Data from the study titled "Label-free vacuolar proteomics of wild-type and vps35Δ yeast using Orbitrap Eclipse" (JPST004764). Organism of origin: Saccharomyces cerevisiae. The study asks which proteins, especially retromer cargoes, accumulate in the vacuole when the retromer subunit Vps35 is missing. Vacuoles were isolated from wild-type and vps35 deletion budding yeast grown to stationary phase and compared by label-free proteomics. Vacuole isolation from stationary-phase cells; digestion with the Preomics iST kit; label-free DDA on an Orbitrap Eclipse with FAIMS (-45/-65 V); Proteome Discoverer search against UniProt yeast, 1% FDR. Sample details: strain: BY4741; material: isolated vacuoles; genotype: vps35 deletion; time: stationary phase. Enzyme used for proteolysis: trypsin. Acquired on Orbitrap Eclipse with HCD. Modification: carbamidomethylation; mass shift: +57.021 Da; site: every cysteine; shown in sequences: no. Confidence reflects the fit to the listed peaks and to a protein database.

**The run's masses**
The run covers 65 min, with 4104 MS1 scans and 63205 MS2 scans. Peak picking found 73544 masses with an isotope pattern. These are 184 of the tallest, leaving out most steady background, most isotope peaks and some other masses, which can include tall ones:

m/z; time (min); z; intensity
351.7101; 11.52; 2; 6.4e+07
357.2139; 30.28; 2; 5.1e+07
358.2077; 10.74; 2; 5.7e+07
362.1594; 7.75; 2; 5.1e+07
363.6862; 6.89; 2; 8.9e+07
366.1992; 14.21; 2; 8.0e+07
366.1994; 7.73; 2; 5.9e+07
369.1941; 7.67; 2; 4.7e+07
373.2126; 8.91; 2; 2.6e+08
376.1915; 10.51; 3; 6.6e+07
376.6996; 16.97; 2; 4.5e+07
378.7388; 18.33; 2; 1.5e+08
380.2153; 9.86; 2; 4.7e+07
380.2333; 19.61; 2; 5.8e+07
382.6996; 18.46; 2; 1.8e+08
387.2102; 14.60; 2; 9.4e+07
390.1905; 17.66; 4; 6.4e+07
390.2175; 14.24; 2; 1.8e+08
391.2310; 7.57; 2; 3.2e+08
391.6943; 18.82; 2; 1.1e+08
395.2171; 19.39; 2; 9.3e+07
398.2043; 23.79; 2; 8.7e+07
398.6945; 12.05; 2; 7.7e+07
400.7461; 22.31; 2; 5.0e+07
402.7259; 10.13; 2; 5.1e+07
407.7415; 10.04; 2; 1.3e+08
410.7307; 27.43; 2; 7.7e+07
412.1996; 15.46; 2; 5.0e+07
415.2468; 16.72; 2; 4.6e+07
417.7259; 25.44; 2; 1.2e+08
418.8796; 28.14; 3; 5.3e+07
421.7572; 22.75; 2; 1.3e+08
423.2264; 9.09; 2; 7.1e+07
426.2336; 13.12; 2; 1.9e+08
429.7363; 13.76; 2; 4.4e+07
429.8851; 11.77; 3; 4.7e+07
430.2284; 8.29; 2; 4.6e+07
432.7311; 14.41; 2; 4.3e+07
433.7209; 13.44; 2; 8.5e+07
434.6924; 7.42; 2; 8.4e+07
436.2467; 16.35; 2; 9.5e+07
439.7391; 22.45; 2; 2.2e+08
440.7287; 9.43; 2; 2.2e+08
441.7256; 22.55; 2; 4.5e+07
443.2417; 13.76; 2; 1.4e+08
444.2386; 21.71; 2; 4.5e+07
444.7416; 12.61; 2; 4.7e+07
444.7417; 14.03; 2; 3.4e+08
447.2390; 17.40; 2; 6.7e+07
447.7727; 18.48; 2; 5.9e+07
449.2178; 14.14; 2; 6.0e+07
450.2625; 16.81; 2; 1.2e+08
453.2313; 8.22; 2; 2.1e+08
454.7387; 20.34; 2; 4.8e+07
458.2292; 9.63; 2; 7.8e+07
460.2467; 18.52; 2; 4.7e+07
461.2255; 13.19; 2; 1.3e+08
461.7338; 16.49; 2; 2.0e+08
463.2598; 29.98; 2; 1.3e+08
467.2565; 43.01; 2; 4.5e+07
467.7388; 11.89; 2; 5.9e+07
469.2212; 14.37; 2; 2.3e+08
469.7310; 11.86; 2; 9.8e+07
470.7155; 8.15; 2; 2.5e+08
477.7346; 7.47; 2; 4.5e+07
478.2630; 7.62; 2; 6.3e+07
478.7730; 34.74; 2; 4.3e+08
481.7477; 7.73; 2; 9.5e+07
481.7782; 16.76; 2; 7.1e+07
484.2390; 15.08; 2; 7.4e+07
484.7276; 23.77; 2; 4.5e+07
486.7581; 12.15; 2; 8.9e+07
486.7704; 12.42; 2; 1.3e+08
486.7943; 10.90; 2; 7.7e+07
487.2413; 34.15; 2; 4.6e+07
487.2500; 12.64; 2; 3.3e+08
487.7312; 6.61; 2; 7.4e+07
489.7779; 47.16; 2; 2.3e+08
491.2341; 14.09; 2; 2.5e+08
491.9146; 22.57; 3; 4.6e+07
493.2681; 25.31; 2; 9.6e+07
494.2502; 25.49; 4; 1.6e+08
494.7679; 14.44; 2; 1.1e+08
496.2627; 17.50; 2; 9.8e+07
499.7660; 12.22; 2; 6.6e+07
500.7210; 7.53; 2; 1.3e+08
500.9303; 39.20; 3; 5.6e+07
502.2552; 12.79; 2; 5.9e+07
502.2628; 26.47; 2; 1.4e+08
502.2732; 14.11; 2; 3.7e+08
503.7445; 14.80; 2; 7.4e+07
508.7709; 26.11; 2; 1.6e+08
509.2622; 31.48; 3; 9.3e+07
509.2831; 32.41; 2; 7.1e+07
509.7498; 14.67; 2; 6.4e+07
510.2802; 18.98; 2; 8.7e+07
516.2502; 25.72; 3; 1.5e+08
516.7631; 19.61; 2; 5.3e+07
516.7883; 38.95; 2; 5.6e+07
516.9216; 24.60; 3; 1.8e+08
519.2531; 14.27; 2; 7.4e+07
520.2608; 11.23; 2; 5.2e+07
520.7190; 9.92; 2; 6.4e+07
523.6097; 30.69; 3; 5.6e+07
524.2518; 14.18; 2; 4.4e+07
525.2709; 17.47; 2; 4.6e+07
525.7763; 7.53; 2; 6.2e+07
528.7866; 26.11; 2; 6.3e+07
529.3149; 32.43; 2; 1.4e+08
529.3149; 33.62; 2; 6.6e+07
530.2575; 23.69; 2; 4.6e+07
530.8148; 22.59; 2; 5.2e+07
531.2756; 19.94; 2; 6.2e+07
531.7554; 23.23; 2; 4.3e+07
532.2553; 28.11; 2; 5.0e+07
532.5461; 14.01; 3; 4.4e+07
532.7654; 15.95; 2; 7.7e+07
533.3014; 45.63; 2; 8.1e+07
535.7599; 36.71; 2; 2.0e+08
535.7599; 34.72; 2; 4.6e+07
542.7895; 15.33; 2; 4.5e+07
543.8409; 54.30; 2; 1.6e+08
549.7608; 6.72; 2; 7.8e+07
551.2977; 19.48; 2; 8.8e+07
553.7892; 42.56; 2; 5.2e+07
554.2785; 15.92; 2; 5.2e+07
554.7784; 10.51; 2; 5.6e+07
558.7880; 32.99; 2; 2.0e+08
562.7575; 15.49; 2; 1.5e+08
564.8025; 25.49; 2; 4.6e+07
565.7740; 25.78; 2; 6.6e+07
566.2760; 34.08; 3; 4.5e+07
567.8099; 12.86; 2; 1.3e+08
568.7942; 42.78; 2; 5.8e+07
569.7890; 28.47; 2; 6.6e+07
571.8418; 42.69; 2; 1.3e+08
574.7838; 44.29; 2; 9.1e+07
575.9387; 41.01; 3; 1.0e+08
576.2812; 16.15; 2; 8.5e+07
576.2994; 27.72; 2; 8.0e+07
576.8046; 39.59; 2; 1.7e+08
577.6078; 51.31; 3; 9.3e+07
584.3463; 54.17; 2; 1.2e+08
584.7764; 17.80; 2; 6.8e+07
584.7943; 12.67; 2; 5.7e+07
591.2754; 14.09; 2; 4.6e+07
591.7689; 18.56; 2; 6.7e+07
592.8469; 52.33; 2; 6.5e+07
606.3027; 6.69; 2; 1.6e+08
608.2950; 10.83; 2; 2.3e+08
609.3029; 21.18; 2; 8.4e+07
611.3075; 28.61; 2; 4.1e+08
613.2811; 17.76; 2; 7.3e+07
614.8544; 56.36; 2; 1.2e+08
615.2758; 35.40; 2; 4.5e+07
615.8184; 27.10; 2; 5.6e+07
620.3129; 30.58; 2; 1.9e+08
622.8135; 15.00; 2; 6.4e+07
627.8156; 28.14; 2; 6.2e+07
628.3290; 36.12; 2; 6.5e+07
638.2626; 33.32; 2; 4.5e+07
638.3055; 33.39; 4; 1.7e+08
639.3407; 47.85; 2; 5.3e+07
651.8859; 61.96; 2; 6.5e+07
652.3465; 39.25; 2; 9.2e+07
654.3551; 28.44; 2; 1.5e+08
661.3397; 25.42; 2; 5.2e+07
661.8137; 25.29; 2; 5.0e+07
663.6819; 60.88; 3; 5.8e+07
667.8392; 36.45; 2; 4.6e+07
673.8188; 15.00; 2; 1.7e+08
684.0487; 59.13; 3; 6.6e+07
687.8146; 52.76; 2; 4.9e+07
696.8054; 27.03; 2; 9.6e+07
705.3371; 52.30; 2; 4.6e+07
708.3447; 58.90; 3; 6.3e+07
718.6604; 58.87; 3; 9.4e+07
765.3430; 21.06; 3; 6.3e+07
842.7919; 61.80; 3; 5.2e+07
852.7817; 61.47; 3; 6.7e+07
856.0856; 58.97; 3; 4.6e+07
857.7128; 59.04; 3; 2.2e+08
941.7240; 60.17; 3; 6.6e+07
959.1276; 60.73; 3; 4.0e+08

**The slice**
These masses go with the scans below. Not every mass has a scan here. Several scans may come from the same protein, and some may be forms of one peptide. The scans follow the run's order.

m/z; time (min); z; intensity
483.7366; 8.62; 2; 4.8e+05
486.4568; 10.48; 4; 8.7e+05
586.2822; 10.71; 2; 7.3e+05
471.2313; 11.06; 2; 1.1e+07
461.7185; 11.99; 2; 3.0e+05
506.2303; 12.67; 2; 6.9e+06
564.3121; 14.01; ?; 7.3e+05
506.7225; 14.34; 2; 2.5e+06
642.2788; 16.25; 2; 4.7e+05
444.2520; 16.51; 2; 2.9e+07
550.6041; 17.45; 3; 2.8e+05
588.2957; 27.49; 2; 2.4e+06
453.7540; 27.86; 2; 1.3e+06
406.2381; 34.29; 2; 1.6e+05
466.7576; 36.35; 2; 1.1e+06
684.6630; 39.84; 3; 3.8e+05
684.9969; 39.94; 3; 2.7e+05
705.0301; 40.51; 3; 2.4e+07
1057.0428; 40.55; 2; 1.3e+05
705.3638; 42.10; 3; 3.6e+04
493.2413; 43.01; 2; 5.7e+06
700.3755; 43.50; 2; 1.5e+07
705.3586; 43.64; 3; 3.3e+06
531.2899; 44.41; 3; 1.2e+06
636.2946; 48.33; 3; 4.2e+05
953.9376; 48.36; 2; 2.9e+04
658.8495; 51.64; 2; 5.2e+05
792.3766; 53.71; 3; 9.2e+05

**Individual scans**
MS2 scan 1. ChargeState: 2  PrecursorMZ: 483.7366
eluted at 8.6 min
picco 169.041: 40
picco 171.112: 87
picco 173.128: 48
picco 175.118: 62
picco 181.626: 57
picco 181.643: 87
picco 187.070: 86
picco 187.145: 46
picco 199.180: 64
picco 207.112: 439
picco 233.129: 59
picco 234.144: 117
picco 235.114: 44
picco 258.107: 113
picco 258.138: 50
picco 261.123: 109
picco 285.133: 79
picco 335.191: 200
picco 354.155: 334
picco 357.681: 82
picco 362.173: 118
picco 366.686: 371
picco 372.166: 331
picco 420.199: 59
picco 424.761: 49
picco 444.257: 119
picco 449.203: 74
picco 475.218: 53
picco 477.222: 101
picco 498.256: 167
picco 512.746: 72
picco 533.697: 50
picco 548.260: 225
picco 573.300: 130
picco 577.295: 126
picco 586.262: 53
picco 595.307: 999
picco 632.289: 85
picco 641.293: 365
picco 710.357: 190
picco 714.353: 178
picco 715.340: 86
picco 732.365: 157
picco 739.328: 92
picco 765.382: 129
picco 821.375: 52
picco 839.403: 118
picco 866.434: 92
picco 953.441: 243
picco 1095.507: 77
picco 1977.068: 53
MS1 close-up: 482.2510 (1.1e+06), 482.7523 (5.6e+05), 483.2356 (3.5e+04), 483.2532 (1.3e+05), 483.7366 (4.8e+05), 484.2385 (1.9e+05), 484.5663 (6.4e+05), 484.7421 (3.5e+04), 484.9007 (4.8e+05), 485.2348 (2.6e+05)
Peak assignments: y2 = 234.144 | y3 = 335.191 | y4 = 498.256 | y5 = 595.307 | y6 = 732.365 | y6++ = 366.686 | b3 = 372.166 | b4++ = 235.114 | b5 = 632.289 | y5-H2O = 577.295 | y6-H2O = 714.353 | y6-NH3 = 715.340 | y6-H2O++ = 357.681 | b3-H2O = 354.155 | a2 = 207.112 | precursor-NH3++ = 475.218 | internal-PY-CO = 233.129 | internal-PY = 261.123 | internal-FH = 285.133 | internal-PYT = 362.173 | internal-PYTS = 449.203
First choice: SFHPYTSK
Confidence in the match: almost certain
From: Vacuolar membrane protease (PFF1, P38244) (or a close relative)

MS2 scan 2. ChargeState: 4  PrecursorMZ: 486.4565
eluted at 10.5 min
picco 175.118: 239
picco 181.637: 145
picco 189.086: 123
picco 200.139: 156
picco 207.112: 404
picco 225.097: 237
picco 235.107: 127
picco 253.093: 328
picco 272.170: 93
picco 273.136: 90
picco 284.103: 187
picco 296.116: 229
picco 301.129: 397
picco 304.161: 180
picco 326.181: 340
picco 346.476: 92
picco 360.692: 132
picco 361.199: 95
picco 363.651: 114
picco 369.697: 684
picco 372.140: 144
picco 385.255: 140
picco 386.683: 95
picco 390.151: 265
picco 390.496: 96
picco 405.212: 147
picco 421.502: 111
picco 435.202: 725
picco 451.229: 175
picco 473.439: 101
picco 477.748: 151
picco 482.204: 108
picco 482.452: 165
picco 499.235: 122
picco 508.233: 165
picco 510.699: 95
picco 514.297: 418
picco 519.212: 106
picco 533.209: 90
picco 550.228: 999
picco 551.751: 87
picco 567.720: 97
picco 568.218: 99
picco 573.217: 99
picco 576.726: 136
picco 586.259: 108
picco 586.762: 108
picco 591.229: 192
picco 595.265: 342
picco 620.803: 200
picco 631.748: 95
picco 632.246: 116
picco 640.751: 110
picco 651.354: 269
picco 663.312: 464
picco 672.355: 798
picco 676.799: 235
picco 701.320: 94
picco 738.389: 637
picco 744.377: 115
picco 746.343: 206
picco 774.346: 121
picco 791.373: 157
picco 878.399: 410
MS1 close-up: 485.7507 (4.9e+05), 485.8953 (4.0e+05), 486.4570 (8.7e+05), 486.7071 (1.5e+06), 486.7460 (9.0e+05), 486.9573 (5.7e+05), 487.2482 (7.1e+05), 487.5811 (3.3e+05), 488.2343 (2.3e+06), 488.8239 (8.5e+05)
Peak assignments: y1 = 175.118 | y2 = 304.161 | y3 = 435.202 | y4 = 550.228 | y5 = 663.312 | y6 = 791.373 | y7 = 878.399 | y8++ = 508.233 | y9++ = 551.751 | y10++ = 595.265 | y11++ = 676.799 | b2 = 253.093 | b3 = 390.151 | b5 = 591.229 | b5++ = 296.116 | b9++ = 533.209 | b10++ = 576.726 | b11++ = 640.751 | y6-NH3 = 774.346 | y8-H2O++ = 499.235 | y10-H2O++ = 586.259 | b3-H2O = 372.140 | b5-H2O = 573.217 | b10-H2O++ = 567.720 | b10-NH3++ = 568.218 | b11-H2O++ = 631.748 | b11-NH3++ = 632.246 | a2 = 225.097 | precursor-NH3++++ = 482.204 | precursor-NH3++++ 13C = 482.452 | y10-H2O++ 13C = 586.762
First choice: DHHSNYSSHSQIDMER
Confidence in the match: almost certain
From: Vacuolar membrane protease (PFF1, P38244) (or a close relative)

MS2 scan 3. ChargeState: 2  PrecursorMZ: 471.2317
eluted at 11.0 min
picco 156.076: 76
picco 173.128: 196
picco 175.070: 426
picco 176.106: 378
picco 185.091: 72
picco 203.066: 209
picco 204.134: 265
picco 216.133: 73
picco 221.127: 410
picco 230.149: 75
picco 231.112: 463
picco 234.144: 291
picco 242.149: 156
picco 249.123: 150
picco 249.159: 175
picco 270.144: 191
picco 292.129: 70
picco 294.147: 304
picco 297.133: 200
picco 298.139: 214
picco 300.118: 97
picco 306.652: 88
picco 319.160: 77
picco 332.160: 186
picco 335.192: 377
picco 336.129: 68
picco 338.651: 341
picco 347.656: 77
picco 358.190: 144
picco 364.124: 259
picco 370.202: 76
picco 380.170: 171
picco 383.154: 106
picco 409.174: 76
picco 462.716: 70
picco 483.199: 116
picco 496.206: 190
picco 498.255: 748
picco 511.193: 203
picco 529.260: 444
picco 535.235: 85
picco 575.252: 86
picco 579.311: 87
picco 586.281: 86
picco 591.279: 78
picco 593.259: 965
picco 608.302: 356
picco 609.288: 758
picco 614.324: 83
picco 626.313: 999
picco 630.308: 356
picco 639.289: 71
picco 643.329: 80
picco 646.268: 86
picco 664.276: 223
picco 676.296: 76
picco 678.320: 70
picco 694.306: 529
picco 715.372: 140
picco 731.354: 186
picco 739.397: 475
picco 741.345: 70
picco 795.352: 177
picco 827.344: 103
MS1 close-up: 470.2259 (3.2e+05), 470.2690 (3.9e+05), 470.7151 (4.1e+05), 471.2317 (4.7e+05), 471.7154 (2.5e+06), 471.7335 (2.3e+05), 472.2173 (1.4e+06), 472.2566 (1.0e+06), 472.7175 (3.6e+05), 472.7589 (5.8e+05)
Peak assignments: y2 = 234.144 | y3 = 335.192 | y4 = 498.255 | y5 = 626.313 | y6 = 739.397 | y6++ = 370.202 | b2 = 203.066 | b7 = 795.352 | y2-H2O = 216.133 | y5-H2O = 608.302 | y5-NH3 = 609.288 | b3-H2O = 298.139 | a2 = 175.070 | precursor-NH3++ = 462.716
First choice: DSIQYTSK
Confidence in the match: almost certain
From: Vacuolar membrane protease (PFF1, P38244) (or a close relative)

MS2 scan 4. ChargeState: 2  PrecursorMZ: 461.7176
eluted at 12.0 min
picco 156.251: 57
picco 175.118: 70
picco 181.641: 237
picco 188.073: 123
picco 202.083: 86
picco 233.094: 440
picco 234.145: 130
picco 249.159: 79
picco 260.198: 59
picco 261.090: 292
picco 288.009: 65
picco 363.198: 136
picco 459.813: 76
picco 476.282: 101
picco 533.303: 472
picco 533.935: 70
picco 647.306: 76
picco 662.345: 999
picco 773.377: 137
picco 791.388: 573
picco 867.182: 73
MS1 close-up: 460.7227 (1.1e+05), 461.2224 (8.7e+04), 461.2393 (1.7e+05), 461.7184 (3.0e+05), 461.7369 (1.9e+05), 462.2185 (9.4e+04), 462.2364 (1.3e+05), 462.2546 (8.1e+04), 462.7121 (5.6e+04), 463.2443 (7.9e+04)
Peak assignments: y1 = 175.118 | y3 = 363.198 | y4 = 476.282 | y5 = 533.303 | y6 = 662.345 | y7 = 791.388 | b2 = 261.090 | y7-H2O = 773.377 | a2 = 233.094
First choice: MEEGLSTR
Confidence in the match: almost certain
From: Vacuolar membrane protease (PFF1, P38244) (or a close relative)

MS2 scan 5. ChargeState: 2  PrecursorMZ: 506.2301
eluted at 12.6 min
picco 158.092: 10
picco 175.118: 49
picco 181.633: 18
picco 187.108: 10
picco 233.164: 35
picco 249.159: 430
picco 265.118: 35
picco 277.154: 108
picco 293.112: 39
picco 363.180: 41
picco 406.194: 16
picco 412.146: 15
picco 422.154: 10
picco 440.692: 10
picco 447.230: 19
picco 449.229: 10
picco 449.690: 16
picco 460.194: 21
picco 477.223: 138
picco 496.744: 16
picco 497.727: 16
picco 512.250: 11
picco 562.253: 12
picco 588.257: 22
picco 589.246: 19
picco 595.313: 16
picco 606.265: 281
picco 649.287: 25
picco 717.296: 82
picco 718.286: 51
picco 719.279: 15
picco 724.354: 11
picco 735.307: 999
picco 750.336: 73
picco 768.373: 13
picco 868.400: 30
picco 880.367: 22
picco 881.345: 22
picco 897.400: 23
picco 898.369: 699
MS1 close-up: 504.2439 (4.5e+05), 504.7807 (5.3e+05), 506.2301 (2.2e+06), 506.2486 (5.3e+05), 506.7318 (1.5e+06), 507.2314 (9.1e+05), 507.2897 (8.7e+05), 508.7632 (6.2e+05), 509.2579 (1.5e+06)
Peak assignments: y1 = 175.118 | y3 = 363.180 | y4 = 477.223 | y5 = 606.265 | y6 = 735.307 | y7 = 898.369 | y7++ = 449.690 | b2 = 277.154 | b3 = 406.194 | b5 = 649.287 | y1-NH3 = 158.092 | y4-NH3 = 460.194 | y5-H2O = 588.257 | y6-H2O = 717.296 | y6-NH3 = 718.286 | y7-H2O = 880.367 | y7-NH3 = 881.345 | a2 = 249.159 | internal-YE-CO = 265.118 | internal-YE = 293.112 | internal-YEE = 422.154
First choice: IYEENGMR
Confidence in the match: almost certain
From: Vacuolar membrane protease (PFF1, P38244) (or a close relative)
Probable co-eluting peptide: IFTSDSANR, 2+, precursor 505.75. Ions: y4 = 447.230 | y5 = 562.253 | y7 = 750.336 | y8 = 897.400

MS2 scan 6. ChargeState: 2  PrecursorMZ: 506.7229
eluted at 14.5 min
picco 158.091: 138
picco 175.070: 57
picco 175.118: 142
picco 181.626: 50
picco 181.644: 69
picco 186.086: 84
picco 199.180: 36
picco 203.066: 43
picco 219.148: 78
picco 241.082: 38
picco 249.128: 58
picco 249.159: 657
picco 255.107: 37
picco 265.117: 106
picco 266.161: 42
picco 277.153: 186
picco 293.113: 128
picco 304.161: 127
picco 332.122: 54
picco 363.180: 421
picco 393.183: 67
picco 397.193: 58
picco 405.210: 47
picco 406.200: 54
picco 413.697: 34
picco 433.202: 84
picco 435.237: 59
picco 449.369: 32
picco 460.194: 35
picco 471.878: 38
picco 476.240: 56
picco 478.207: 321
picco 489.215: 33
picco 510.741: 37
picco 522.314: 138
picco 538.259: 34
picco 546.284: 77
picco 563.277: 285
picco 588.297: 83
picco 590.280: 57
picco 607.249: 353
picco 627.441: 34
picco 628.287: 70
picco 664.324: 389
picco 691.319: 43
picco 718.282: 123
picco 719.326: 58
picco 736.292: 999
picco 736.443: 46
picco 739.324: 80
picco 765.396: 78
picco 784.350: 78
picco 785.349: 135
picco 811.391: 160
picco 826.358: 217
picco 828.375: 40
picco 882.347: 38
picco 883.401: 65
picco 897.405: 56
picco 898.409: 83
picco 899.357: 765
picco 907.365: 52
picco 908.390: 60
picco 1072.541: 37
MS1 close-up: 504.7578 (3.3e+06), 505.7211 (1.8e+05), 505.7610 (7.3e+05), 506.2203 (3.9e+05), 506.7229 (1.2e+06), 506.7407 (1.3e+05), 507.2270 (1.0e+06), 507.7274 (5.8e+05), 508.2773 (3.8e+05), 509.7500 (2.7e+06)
Relative to scan 5, the neutral mass is about 0.99 Da heavier. The peaks in common include that scan's b2, b3, y1 and y3. Shifted by that mass: that scan's y4 to 478.207, y5 to 607.249, y6 to 736.292, y7 to 899.357.
Peak assignments: y1 = 175.118 | y3 = 363.180 | y4 = 478.207 | y5 = 607.249 | y6 = 736.292 | y7 = 899.357 | b2 = 277.153 | b3 = 406.200 | y1-NH3 = 158.091 | y4-H2O = 460.194 | y6-H2O = 718.282 | a2 = 249.159 | internal-YE-CO = 265.117 | internal-YE = 293.113
First choice: IYEEN[+0.9840]GMR
Confidence in the match: almost certain
From: Vacuolar membrane protease (PFF1, P38244) (or a close relative)

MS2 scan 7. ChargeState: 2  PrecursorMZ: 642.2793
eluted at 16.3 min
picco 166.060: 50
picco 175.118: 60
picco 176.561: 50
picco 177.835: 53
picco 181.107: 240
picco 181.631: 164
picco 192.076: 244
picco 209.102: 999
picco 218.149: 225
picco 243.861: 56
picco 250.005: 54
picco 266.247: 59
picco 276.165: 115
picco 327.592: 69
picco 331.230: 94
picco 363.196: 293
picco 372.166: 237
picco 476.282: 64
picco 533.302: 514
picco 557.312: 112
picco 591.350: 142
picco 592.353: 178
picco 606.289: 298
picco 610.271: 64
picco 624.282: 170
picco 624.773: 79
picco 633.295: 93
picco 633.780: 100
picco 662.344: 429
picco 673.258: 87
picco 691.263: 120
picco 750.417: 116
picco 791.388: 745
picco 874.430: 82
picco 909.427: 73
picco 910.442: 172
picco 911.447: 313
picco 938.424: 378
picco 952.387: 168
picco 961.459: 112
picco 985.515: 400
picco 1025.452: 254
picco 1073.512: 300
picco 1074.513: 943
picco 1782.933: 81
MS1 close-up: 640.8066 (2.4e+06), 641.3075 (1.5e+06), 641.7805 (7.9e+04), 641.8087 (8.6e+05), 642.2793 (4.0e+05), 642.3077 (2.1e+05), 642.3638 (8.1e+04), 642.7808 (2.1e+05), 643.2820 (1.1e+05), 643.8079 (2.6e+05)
Against scan 4, the neutral mass is about 361.12 Da heavier. Recurring here: scan 4's y1, y3, y4, y5, y6 and y7.
Peak assignments: y1 = 175.118 | y2 = 276.165 | y3 = 363.196 | y4 = 476.282 | y5 = 533.302 | y6 = 662.344 | y7 = 791.388 | y8 = 938.424 | y9 = 1025.452 | y9-CH4SO = 961.459
First choice: GSNSM[+15.9949]EEGLSTR
Confidence in the match: almost certain
From: Vacuolar membrane protease (PFF1, P38244) (or a close relative)

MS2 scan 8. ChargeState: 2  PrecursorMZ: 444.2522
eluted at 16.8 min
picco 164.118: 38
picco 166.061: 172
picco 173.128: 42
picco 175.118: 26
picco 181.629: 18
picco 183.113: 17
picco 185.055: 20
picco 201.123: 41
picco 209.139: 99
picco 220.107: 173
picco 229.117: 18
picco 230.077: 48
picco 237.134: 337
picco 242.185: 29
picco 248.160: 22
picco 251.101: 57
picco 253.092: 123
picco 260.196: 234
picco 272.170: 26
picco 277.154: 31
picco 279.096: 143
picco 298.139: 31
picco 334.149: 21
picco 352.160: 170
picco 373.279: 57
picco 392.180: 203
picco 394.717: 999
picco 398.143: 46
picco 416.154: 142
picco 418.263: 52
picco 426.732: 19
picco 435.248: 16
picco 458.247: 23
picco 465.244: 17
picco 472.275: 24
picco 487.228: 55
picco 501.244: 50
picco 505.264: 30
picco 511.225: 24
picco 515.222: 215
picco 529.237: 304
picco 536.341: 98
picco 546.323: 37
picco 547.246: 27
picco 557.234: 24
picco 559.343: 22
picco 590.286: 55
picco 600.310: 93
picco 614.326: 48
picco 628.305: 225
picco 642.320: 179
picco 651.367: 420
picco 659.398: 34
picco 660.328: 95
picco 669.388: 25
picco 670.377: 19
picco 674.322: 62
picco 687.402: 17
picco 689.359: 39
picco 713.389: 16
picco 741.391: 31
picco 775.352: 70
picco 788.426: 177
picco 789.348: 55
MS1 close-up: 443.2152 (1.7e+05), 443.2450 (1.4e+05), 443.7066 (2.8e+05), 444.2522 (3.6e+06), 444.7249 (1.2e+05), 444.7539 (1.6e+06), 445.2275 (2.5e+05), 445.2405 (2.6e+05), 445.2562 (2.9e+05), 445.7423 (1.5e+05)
Peak assignments: y2 = 260.196 | y3 = 373.279 | y4 = 536.341 | y5 = 651.367 | y6 = 788.426 | y6++ = 394.717 | b2 = 237.134 | b3 = 352.160 | b4 = 515.222 | b5 = 628.305 | b6 = 741.391 | y2-H2O = 242.185 | b3-H2O = 334.149 | a2 = 209.139 | a4 = 487.228 | a5 = 600.310 | precursor-H2O++ = 435.248 | internal-DY-CO = 251.101 | internal-HD = 253.092 | internal-YL = 277.154 | internal-DY = 279.096 | internal-DYL = 392.180 | internal-HDY = 416.154 | internal-DYLL = 505.264 | internal-HDYL = 529.237
First choice: VHDYLLK
Confidence in the match: almost certain
From: Vacuolar membrane protease (PFF1, P38244) (or a close relative)

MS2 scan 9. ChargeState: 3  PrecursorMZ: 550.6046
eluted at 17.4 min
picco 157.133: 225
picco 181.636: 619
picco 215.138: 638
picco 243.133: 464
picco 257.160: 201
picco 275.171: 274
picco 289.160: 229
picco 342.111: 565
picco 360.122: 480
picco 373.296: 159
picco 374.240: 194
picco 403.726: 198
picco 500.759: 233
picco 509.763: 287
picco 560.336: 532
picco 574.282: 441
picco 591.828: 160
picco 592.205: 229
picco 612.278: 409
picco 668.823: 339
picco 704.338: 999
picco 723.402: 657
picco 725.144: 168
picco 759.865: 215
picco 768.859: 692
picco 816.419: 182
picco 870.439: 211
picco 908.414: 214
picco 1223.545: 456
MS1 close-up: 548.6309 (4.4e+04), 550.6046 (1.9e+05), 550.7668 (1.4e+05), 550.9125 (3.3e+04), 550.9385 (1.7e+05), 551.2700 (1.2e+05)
Peak assignments: y5 = 574.282 | y7 = 816.419 | y10 = 1223.545 | y10++ = 612.278 | y11++ = 668.823 | y12++ = 704.338 | y13++ = 768.859 | b2 = 243.133 | a2 = 215.138
First choice: IEAIDEYNKPNSEK
Confidence in the match: highly likely
From: ISWI chromatin-remodeling complex ATPase ISW2 (ISW2, Q08773)

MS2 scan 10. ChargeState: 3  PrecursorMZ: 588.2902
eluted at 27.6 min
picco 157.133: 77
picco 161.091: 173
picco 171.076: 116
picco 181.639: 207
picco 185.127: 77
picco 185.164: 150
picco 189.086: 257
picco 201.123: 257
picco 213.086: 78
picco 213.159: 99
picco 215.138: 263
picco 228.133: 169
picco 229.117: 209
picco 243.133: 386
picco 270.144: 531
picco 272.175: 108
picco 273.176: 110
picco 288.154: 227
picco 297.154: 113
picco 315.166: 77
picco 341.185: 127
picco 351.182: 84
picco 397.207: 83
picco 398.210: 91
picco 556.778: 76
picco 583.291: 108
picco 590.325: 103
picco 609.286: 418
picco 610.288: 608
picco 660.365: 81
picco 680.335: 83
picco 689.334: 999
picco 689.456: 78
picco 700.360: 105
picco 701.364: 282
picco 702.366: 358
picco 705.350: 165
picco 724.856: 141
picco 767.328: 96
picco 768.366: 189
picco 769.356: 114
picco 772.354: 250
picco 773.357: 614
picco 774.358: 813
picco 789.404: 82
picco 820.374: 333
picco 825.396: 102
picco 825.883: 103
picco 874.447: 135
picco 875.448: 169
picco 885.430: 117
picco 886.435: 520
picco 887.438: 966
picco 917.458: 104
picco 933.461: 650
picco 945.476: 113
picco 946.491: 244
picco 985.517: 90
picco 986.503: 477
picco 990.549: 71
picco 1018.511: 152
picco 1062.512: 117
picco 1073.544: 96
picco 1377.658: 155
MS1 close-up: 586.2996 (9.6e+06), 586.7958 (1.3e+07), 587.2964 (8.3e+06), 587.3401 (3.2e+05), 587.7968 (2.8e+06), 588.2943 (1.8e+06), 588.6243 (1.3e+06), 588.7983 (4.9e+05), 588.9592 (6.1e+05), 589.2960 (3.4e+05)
Peak assignments: y4++ = 273.176 | y5 = 660.365 | y6 = 789.404 | y7 = 917.458 | y8 = 1018.511 | y9++ = 583.291 | y11 = 1377.658 | y11++ = 689.334 | y12++ = 724.856 | y13++ = 768.366 | y14++ = 825.396 | b2 = 228.133 | b3 = 315.166 | y11-H2O++ = 680.335 | b3-H2O = 297.154
First choice: INSAPDFTQEDELRK
Confidence in the match: almost certain
From: ISWI chromatin-remodeling complex ATPase ISW2 (ISW2, Q08773)
Probable co-eluting peptide: TSVLYPDSYK, 2+, precursor 586.79. Ions: b2 = 189.086 | b3 = 288.154 | y3 = 397.207 | y5 = 609.286 | y7 = 885.430

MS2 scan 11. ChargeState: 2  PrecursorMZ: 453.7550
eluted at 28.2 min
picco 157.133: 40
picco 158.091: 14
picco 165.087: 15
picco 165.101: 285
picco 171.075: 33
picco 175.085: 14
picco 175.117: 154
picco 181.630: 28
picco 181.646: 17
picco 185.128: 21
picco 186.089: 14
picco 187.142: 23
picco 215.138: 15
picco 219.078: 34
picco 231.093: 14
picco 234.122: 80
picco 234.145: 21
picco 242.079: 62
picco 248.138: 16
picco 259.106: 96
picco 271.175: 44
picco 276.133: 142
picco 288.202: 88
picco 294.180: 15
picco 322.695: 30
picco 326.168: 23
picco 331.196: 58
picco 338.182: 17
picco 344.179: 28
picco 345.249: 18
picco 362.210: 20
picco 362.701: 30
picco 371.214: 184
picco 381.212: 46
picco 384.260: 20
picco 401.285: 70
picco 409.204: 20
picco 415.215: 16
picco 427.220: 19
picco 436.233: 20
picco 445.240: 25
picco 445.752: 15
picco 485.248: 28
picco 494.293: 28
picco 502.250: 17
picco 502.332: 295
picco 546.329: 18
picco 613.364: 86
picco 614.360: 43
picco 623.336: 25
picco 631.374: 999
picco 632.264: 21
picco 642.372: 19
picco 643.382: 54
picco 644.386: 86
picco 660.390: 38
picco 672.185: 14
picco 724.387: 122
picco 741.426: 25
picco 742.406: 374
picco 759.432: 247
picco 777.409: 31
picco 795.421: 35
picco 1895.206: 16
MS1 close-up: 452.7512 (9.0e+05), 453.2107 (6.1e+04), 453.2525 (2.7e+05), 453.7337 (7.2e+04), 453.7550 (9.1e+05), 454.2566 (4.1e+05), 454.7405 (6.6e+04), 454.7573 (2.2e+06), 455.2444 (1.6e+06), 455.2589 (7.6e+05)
Peak assignments: y1 = 175.117 | y2 = 288.202 | y3 = 401.285 | y4 = 502.332 | y5 = 631.374 | y6 = 759.432 | b2 = 276.133 | y1-NH3 = 158.091 | y2-NH3 = 271.175 | y3-NH3 = 384.260 | y5-H2O = 613.364 | y6-H2O = 741.426 | y6-NH3 = 742.406 | y6-H2O++ = 371.214 | b2-NH3 = 259.106 | a2 = 248.138 | precursor-NH3++ = 445.240 | internal-TL-CO = 187.142 | internal-TL = 215.138 | internal-ETL-H2O = 326.168 | internal-ETL = 344.179
First choice: FQETLLR
Confidence in the match: almost certain
From: ISWI chromatin-remodeling complex ATPase ISW2 (ISW2, Q08773)

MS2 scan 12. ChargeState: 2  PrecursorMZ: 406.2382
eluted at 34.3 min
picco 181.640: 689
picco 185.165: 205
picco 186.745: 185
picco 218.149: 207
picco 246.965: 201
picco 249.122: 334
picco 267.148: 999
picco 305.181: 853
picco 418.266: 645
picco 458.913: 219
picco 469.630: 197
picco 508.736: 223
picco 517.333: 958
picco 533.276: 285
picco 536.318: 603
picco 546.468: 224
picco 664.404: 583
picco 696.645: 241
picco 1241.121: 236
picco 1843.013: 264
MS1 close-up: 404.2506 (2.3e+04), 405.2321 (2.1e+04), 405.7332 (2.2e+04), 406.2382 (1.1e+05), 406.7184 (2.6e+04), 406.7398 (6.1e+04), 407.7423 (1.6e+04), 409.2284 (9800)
Peak assignments: y2 = 218.149 | y3 = 305.181 | y4 = 418.266 | y5 = 517.333 | y6 = 664.404 | a2 = 267.148
First choice: FFVISAK
Confidence in the match: almost certain
From: Vacuolar membrane protease (PFF1, P38244) (or a close relative)

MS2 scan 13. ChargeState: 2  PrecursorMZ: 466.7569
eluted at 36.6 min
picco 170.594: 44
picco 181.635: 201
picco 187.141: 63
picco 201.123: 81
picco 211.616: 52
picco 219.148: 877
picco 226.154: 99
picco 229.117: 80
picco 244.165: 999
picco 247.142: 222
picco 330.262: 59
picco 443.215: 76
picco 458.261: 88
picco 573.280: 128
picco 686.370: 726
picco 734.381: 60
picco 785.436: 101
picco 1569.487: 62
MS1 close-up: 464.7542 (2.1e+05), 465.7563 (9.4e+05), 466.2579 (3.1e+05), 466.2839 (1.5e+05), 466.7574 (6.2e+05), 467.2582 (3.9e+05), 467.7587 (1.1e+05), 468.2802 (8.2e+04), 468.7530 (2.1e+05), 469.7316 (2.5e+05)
Peak assignments: y2 = 244.165 | y4 = 458.261 | y5 = 573.280 | y6 = 686.370 | y7 = 785.436 | b2 = 247.142 | y2-H2O = 226.154 | a2 = 219.148 | internal-LD-CO = 201.123 | internal-LD = 229.117 | internal-LDVD = 443.215
First choice: FVLDVDPK
Confidence in the match: almost certain
From: ISWI chromatin-remodeling complex ATPase ISW2 (ISW2, Q08773)

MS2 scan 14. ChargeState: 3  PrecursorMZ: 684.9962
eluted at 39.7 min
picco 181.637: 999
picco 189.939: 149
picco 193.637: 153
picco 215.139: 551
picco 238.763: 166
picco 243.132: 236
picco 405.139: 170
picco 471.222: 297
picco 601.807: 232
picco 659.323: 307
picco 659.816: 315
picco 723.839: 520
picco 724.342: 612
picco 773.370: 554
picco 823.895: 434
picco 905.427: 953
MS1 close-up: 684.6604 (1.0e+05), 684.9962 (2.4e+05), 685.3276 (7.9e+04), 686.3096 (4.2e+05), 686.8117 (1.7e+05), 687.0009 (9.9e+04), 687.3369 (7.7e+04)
Peak assignments: y9++ = 601.807 | y10++ = 659.323 | y11++ = 723.839 | y12++ = 773.370 | y13++ = 823.895 | y14++ = 905.427 | b2 = 243.132 | a2 = 215.139 | y11++ 13C = 724.342
First choice: EIYTVEDRPPEYWAQR as its M+1 isotope
Confidence in the match: highly likely
From: ISWI chromatin-remodeling complex ATPase ISW2 (ISW2, Q08773)

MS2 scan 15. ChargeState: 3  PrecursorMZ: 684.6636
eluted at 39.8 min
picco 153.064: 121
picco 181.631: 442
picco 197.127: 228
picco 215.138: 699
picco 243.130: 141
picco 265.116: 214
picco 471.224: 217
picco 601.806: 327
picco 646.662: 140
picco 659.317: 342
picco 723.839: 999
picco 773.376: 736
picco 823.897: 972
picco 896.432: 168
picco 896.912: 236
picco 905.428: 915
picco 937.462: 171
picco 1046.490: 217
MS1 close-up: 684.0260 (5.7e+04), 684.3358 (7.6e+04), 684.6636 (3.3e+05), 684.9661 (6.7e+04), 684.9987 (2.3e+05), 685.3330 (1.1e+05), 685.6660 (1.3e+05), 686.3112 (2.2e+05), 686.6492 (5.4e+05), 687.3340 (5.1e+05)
Peak assignments: y8 = 1046.490 | y9++ = 601.806 | y10++ = 659.317 | y11++ = 723.839 | y12++ = 773.376 | y13++ = 823.897 | y14++ = 905.428 | b2 = 243.130 | y14-H2O++ = 896.432 | y14-NH3++ = 896.912 | a2 = 215.138 | internal-YT = 265.116
First choice: EIYTVEDRPPEYWAQR
Confidence in the match: highly likely
From: ISWI chromatin-remodeling complex ATPase ISW2 (ISW2, Q08773)

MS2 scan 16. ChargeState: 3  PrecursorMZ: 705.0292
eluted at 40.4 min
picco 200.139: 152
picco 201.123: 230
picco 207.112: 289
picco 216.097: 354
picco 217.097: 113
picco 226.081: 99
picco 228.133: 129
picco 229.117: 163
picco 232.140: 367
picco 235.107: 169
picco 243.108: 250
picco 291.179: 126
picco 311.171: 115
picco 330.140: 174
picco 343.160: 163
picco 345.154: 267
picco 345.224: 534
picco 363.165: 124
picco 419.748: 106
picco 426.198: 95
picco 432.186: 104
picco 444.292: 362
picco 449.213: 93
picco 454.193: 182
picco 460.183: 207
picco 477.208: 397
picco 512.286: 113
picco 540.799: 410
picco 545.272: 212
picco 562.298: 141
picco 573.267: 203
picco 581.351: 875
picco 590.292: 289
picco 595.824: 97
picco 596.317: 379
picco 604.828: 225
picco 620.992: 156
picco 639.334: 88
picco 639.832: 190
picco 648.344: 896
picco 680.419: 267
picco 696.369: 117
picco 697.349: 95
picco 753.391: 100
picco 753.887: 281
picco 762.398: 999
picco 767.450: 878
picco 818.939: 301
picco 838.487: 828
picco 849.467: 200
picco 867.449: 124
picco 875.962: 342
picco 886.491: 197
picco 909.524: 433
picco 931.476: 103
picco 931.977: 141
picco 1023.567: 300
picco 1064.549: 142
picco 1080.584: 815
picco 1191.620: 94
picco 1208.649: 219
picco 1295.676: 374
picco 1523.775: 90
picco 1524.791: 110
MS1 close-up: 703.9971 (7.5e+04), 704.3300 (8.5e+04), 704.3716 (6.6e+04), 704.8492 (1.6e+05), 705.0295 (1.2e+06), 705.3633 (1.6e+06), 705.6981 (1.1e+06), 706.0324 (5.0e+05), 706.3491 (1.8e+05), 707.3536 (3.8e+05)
Peak assignments: y2 = 232.140 | y3 = 345.224 | y4 = 444.292 | y5 = 581.351 | y5++ = 291.179 | y6 = 680.419 | y7 = 767.450 | y8 = 838.487 | y8++ = 419.748 | y9 = 909.524 | y10 = 1023.567 | y10++ = 512.286 | y11 = 1080.584 | y11++ = 540.799 | y12 = 1208.649 | y12++ = 604.828 | y13 = 1295.676 | y13++ = 648.344 | y15 = 1523.775 | y15++ = 762.398 | y16++ = 818.939 | y17++ = 875.962 | b2 = 235.107 | b3 = 363.165 | b4 = 477.208 | b5 = 590.292 | y12-NH3 = 1191.620 | y12-H2O++ = 595.824 | y12-NH3++ = 596.317 | y13-H2O++ = 639.334 | y13-NH3++ = 639.832 | y14-NH3++ = 696.369 | y15-H2O++ = 753.391 | y15-NH3++ = 753.887 | y17-NH3++ = 867.449 | y18-NH3++ = 931.476 | b2-H2O = 217.097 | b3-H2O = 345.154 | b4-NH3 = 460.183 | b5-NH3 = 573.267 | a2 = 207.112 | a4 = 449.213 | a5 = 562.298 | internal-NI-CO = 200.139 | internal-LS = 201.123 | internal-SQ = 216.097 | internal-NI = 228.133 | internal-ID = 229.117 | internal-QN = 243.108 | internal-SQN = 330.140 | internal-NID = 343.160 | y18-NH3++ 13C = 931.977 | y15 13C = 1524.791
First choice: FSQNIDLSQGNAASVHVLGR
Confidence in the match: almost certain
From: Vacuolar membrane protease (PFF1, P38244) (or a close relative)

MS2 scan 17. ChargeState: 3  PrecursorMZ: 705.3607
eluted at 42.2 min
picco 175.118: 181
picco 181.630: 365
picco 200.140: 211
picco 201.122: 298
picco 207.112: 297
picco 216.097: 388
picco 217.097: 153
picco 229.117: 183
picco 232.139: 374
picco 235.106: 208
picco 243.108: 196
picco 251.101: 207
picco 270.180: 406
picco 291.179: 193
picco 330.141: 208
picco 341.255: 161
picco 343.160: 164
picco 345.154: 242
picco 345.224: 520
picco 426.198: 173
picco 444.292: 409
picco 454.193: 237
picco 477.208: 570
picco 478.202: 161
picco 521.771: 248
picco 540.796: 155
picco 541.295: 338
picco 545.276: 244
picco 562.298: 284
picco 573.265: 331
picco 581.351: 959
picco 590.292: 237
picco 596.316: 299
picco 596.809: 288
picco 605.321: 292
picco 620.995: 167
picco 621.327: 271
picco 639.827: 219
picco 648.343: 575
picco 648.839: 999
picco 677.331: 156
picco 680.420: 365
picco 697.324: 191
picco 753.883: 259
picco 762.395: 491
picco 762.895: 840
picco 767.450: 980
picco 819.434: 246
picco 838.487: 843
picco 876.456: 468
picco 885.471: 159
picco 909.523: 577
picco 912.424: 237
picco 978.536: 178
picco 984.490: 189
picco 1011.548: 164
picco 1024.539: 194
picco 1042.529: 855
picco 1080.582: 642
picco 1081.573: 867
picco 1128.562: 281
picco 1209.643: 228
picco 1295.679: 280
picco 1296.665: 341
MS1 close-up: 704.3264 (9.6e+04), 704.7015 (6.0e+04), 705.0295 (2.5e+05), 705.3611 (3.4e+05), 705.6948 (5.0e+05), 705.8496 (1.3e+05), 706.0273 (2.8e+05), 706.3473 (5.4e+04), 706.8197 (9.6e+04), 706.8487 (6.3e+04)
Relative to scan 16, this peptide measures about 0.99 Da heavier. Recurring here: scan 16's y3, y4, y5, y5++, y6, y7, y8 and y9. Moved by the same mass, divided by the ion's charge: that scan's y10 to 1024.539, y11 to 1081.573, y11++ to 541.295, y12 to 1209.643, y12++ to 605.321.
Peak assignments: y1 = 175.118 | y2 = 232.139 | y3 = 345.224 | y4 = 444.292 | y5 = 581.351 | y5++ = 291.179 | y6 = 680.420 | y7 = 767.450 | y8 = 838.487 | y9 = 909.523 | y10 = 1024.539 | y11 = 1081.573 | y11++ = 541.295 | y12 = 1209.643 | y12++ = 605.321 | y13 = 1296.665 | y13++ = 648.839 | y15++ = 762.895 | y16++ = 819.434 | y17++ = 876.456 | b2 = 235.106 | b4 = 477.208 | b5 = 590.292 | y12-H2O++ = 596.316 | y12-NH3++ = 596.809 | y13-H2O++ = 639.827 | y15-H2O++ = 753.883 | b2-H2O = 217.097 | b3-H2O = 345.154 | b5-NH3 = 573.265 | a2 = 207.112 | a5 = 562.298 | internal-LS = 201.122 | internal-SQ = 216.097 | internal-ID = 229.117 | internal-QN = 243.108 | internal-VLG = 270.180 | internal-SQN = 330.141 | internal-NID = 343.160
First choice: FSQNIDLSQGN[+0.9840]AASVHVLGR
Confidence in the match: highly likely
From: Vacuolar membrane protease (PFF1, P38244) (or a close relative)

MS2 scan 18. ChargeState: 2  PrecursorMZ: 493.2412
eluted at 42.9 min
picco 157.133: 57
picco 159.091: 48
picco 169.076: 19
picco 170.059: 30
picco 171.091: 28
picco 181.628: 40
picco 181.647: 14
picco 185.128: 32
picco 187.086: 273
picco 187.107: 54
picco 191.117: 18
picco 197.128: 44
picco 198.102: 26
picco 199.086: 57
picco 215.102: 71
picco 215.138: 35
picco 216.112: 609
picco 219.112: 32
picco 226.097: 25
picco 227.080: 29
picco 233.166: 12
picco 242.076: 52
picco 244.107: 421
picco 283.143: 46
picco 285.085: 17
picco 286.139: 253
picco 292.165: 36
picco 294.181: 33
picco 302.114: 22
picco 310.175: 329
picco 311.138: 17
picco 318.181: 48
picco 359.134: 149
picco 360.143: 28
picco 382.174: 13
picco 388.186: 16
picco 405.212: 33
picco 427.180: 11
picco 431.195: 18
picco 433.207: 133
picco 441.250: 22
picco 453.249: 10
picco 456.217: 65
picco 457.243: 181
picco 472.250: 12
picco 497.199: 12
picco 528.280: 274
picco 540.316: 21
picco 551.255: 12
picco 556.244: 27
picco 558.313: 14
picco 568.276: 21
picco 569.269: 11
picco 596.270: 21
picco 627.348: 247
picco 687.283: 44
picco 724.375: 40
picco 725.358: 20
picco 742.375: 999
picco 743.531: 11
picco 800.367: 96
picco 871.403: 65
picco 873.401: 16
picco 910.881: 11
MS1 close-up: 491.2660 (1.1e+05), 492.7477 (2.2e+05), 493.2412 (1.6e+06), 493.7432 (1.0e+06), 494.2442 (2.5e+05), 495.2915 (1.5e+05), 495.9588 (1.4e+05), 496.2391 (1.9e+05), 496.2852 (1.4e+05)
Peak assignments: y2 = 310.175 | y3 = 457.243 | y4 = 528.280 | y5 = 627.348 | y6 = 742.375 | b2 = 244.107 | b3 = 359.134 | y2-H2O = 292.165 | y7-NH3++ = 456.217 | b2-H2O = 226.097 | a2 = 216.112 | internal-DV-CO = 187.107 | internal-AF-CO = 191.117 | internal-DV = 215.102 | internal-AF = 219.112 | internal-FY-CO = 283.143 | internal-DVA = 286.139 | internal-WD = 302.114 | internal-FY = 311.138 | internal-VAF = 318.181 | internal-AFY = 382.174 | internal-DVAF = 433.207 | W immonium = 159.091
First choice: GWDVAFYK
Confidence in the match: almost certain
From: Vacuolar membrane protease (PFF1, P38244) (or a close relative)

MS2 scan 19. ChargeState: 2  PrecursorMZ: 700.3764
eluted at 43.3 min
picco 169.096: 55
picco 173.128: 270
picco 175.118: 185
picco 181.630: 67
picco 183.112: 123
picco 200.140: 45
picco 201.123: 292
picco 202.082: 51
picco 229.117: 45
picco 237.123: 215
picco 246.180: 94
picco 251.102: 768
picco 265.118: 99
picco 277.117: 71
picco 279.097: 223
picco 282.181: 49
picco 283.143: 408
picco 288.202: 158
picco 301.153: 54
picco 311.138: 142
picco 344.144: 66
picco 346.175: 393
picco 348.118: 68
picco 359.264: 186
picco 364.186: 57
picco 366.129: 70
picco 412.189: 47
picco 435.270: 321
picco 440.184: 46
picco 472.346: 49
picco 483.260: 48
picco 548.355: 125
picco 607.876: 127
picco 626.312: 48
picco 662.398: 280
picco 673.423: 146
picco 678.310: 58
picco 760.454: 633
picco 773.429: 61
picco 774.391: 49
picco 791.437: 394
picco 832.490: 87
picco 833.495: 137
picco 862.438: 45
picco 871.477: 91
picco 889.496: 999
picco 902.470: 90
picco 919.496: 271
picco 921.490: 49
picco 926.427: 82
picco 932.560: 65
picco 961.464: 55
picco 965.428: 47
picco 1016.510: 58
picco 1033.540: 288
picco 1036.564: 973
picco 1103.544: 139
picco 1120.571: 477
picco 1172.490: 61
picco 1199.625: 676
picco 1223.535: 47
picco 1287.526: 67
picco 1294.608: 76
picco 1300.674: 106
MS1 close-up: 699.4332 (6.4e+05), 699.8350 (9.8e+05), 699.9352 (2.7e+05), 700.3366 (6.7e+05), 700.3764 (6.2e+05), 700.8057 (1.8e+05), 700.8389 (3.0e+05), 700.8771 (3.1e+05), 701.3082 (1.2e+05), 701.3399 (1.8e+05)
Peak assignments: y2 = 246.180 | y3 = 359.264 | y4 = 472.346 | y6 = 673.423 | y7 = 760.454 | y8 = 889.496 | y9 = 1036.564 | y10 = 1199.625 | y11 = 1300.674 | b2 = 201.123 | b3 = 364.186 | b2-H2O = 183.112 | b3-H2O = 346.175 | a2 = 173.128 | internal-SN = 202.082 | internal-TY-CO = 237.123 | internal-TY = 265.118 | internal-FE = 277.117 | internal-YF-CO = 283.143 | internal-YF = 311.138 | internal-YFE = 440.184
First choice: VTYFESSNILVK
Confidence in the match: almost certain
From: Vacuolar membrane protease (PFF1, P38244) (or a close relative)
Probable co-eluting peptide: DYSNQENLFLR, 2+, precursor 699.84. Ions: y1 = 175.118 | b2 = 279.097 | y2 = 288.202 | b3 = 366.129 | y3 = 435.270 | y4 = 548.355 | y5 = 662.398 | y6 = 791.437 | y7 = 919.496 | y8 = 1033.540 | y9 = 1120.571

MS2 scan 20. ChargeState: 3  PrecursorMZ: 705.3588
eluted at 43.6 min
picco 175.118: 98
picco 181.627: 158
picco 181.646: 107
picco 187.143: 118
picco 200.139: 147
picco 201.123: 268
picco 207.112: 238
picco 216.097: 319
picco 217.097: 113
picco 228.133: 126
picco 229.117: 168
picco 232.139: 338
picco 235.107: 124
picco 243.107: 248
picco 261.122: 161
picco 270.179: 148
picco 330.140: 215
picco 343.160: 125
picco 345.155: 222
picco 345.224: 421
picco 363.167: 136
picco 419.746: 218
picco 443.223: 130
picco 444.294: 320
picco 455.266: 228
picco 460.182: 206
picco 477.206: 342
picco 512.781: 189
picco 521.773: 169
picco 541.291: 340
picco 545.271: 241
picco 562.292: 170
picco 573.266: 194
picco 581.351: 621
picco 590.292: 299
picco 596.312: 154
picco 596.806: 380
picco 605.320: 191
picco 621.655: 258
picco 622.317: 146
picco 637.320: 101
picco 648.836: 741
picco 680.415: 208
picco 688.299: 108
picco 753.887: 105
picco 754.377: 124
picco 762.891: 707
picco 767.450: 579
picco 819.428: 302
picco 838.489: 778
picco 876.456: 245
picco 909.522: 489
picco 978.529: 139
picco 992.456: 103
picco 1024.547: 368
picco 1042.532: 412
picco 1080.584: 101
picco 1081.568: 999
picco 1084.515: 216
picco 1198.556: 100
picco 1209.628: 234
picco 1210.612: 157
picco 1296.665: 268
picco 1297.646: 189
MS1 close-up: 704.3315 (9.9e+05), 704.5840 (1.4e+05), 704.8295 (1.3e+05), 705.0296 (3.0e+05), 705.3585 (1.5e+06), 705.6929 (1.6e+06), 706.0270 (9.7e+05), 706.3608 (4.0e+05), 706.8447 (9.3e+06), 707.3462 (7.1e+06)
The same precursor as scan 17. The peaks in common include scan 17's y11++, y12, y12++, y13, y13++, y15++, y16++ and y17++.
Peak assignments: y1 = 175.118 | y2 = 232.139 | y3 = 345.224 | y4 = 444.294 | y5 = 581.351 | y6 = 680.415 | y7 = 767.450 | y8 = 838.489 | y8++ = 419.746 | y9 = 909.522 | y9++ = 455.266 | y10 = 1024.547 | y10++ = 512.781 | y11 = 1081.568 | y11++ = 541.291 | y12 = 1209.628 | y12++ = 605.320 | y13 = 1296.665 | y13++ = 648.836 | y15++ = 762.891 | y16++ = 819.428 | y17++ = 876.456 | b2 = 235.107 | b3 = 363.167 | b4 = 477.206 | b5 = 590.292 | y12-H2O++ = 596.312 | y12-NH3++ = 596.806 | y15-H2O++ = 753.887 | y15-NH3++ = 754.377 | b2-H2O = 217.097 | b3-H2O = 345.155 | b4-NH3 = 460.182 | b5-NH3 = 573.266 | b6-NH3 = 688.299 | a2 = 207.112 | internal-NI-CO = 200.139 | internal-LS = 201.123 | internal-SQ = 216.097 | internal-NI = 228.133 | internal-ID = 229.117 | internal-QN = 243.107 | internal-VLG = 270.179 | internal-SQN = 330.140 | internal-NID = 343.160 | internal-SQNI = 443.223
First choice: FSQNIDLSQGN[+0.9840]AASVHVLGR
Confidence in the match: almost certain
From: Vacuolar membrane protease (PFF1, P38244) (or a close relative)

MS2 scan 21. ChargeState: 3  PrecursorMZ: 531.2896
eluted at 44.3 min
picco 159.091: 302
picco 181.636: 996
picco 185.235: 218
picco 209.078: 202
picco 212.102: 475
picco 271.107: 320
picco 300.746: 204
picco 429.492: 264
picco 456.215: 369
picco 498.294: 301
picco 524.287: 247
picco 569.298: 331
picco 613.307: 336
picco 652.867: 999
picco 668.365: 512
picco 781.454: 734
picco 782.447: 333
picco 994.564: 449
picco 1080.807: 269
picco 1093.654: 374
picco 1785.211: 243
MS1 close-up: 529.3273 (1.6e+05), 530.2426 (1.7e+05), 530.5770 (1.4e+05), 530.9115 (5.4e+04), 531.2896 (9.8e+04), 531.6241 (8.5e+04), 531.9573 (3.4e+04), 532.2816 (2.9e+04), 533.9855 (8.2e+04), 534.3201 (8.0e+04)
Peak assignments: y4 = 456.215 | y5 = 569.298 | y6 = 668.365 | y7 = 781.454 | y9 = 994.564 | y10 = 1093.654 | y12++ = 652.867 | internal-PN = 212.102 | W immonium = 159.091
First choice: WTPNVNVLVLHGDK
Confidence in the match: almost certain
From: ISWI chromatin-remodeling complex ATPase ISW2 (ISW2, Q08773)

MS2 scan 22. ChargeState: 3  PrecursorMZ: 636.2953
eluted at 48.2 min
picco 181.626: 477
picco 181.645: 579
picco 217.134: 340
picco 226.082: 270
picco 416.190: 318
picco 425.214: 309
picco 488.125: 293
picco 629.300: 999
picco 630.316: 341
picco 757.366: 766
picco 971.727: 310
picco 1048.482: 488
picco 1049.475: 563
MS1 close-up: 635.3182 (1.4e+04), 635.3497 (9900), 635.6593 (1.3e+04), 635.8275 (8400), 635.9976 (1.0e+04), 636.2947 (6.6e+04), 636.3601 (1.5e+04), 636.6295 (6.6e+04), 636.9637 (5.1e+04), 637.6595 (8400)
Peak assignments: y3 = 425.214 | y5 = 629.300 | y6 = 757.366 | y8 = 1048.482 | b2-H2O = 226.082 | internal-NPFG = 416.190
First choice: ENPFGNSIYQQGFYSR
Confidence in the match: highly likely
From: Vacuolar membrane protease (PFF1, P38244) (or a close relative)

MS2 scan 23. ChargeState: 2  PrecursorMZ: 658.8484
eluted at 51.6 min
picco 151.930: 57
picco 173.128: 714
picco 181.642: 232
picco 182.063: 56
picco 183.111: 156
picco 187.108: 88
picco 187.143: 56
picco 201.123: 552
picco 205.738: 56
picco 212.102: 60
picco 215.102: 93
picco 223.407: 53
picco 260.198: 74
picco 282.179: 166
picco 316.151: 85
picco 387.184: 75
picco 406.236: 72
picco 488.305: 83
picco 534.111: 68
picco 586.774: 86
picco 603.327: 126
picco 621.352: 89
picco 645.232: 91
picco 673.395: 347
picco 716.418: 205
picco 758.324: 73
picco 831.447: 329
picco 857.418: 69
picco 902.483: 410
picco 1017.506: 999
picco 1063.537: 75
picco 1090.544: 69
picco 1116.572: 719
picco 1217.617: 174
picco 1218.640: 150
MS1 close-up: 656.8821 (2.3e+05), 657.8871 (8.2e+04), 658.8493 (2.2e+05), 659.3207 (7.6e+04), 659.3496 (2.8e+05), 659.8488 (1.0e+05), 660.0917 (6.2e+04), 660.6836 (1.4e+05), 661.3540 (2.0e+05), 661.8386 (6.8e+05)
Peak assignments: y2 = 260.198 | y4 = 488.305 | y5 = 603.327 | y6 = 716.418 | y7 = 831.447 | y8 = 902.483 | y9 = 1017.506 | y10 = 1116.572 | y11 = 1217.617 | b2 = 201.123 | b2-H2O = 183.111 | b3-H2O = 282.179 | a2 = 173.128 | internal-VD-CO = 187.108 | internal-VD = 215.102 | internal-TVD = 316.151 | internal-TVDA = 387.184
First choice: VTVDADIDDILK
Confidence in the match: almost certain
From: ISWI chromatin-remodeling complex ATPase ISW2 (ISW2, Q08773)

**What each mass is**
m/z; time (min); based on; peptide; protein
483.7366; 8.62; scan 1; SFHPYTSK; PFF1 (or a close relative)
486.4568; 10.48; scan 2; DHHSNYSSHSQIDMER; PFF1 (or a close relative)
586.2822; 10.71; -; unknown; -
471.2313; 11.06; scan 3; DSIQYTSK; PFF1 (or a close relative)
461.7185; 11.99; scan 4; MEEGLSTR; PFF1 (or a close relative)
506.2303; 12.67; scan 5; IYEENGMR; PFF1 (or a close relative)
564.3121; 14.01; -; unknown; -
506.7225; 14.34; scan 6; IYEEN[+0.9840]GMR; PFF1 (or a close relative)
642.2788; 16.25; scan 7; GSNSM[+15.9949]EEGLSTR; PFF1 (or a close relative)
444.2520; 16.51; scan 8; VHDYLLK; PFF1 (or a close relative)
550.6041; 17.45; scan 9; IEAIDEYNKPNSEK; ISW2
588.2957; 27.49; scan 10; INSAPDFTQEDELRK; ISW2
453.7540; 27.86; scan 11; FQETLLR; ISW2
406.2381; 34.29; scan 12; FFVISAK; PFF1 (or a close relative)
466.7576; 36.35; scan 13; FVLDVDPK; ISW2
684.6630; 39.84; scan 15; EIYTVEDRPPEYWAQR; ISW2
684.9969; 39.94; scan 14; EIYTVEDRPPEYWAQR as its M+1 isotope; ISW2
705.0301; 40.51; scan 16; FSQNIDLSQGNAASVHVLGR; PFF1 (or a close relative)
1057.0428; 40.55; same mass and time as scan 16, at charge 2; FSQNIDLSQGNAASVHVLGR; PFF1 (or a close relative)
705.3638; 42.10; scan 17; FSQNIDLSQGN[+0.9840]AASVHVLGR; PFF1 (or a close relative)
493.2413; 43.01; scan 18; GWDVAFYK; PFF1 (or a close relative)
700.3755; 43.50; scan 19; VTYFESSNILVK; PFF1 (or a close relative)
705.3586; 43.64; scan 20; FSQNIDLSQGN[+0.9840]AASVHVLGR; PFF1 (or a close relative)
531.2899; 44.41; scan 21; WTPNVNVLVLHGDK; ISW2
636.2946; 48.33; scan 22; ENPFGNSIYQQGFYSR; PFF1 (or a close relative)
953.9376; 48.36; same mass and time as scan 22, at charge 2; ENPFGNSIYQQGFYSR; PFF1 (or a close relative)
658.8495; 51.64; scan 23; VTVDADIDDILK; ISW2
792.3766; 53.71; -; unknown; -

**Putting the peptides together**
- Scans 1, 2, 3, 4, 5, 6, 7, 8, 12, 16, 17, 18, 19, 20 and 22: 12 peptides of Vacuolar membrane protease (PFF1, P38244). These scans cover residues 70-77, 82-88, 129-140, 254-269, 279-294, 304-311, 351-357, 529-544, 605-616 and 726-745 of its 976 residues. Each could also come from a close relative.
- Scans 9, 10, 11, 13, 14, 15, 21 and 23: 7 peptides of ISWI chromatin-remodeling complex ATPase ISW2 (ISW2, Q08773). These scans cover residues 51-66, 70-77, 255-268, 546-559, 676-687, 866-880 and 962-968 of its 1120 residues.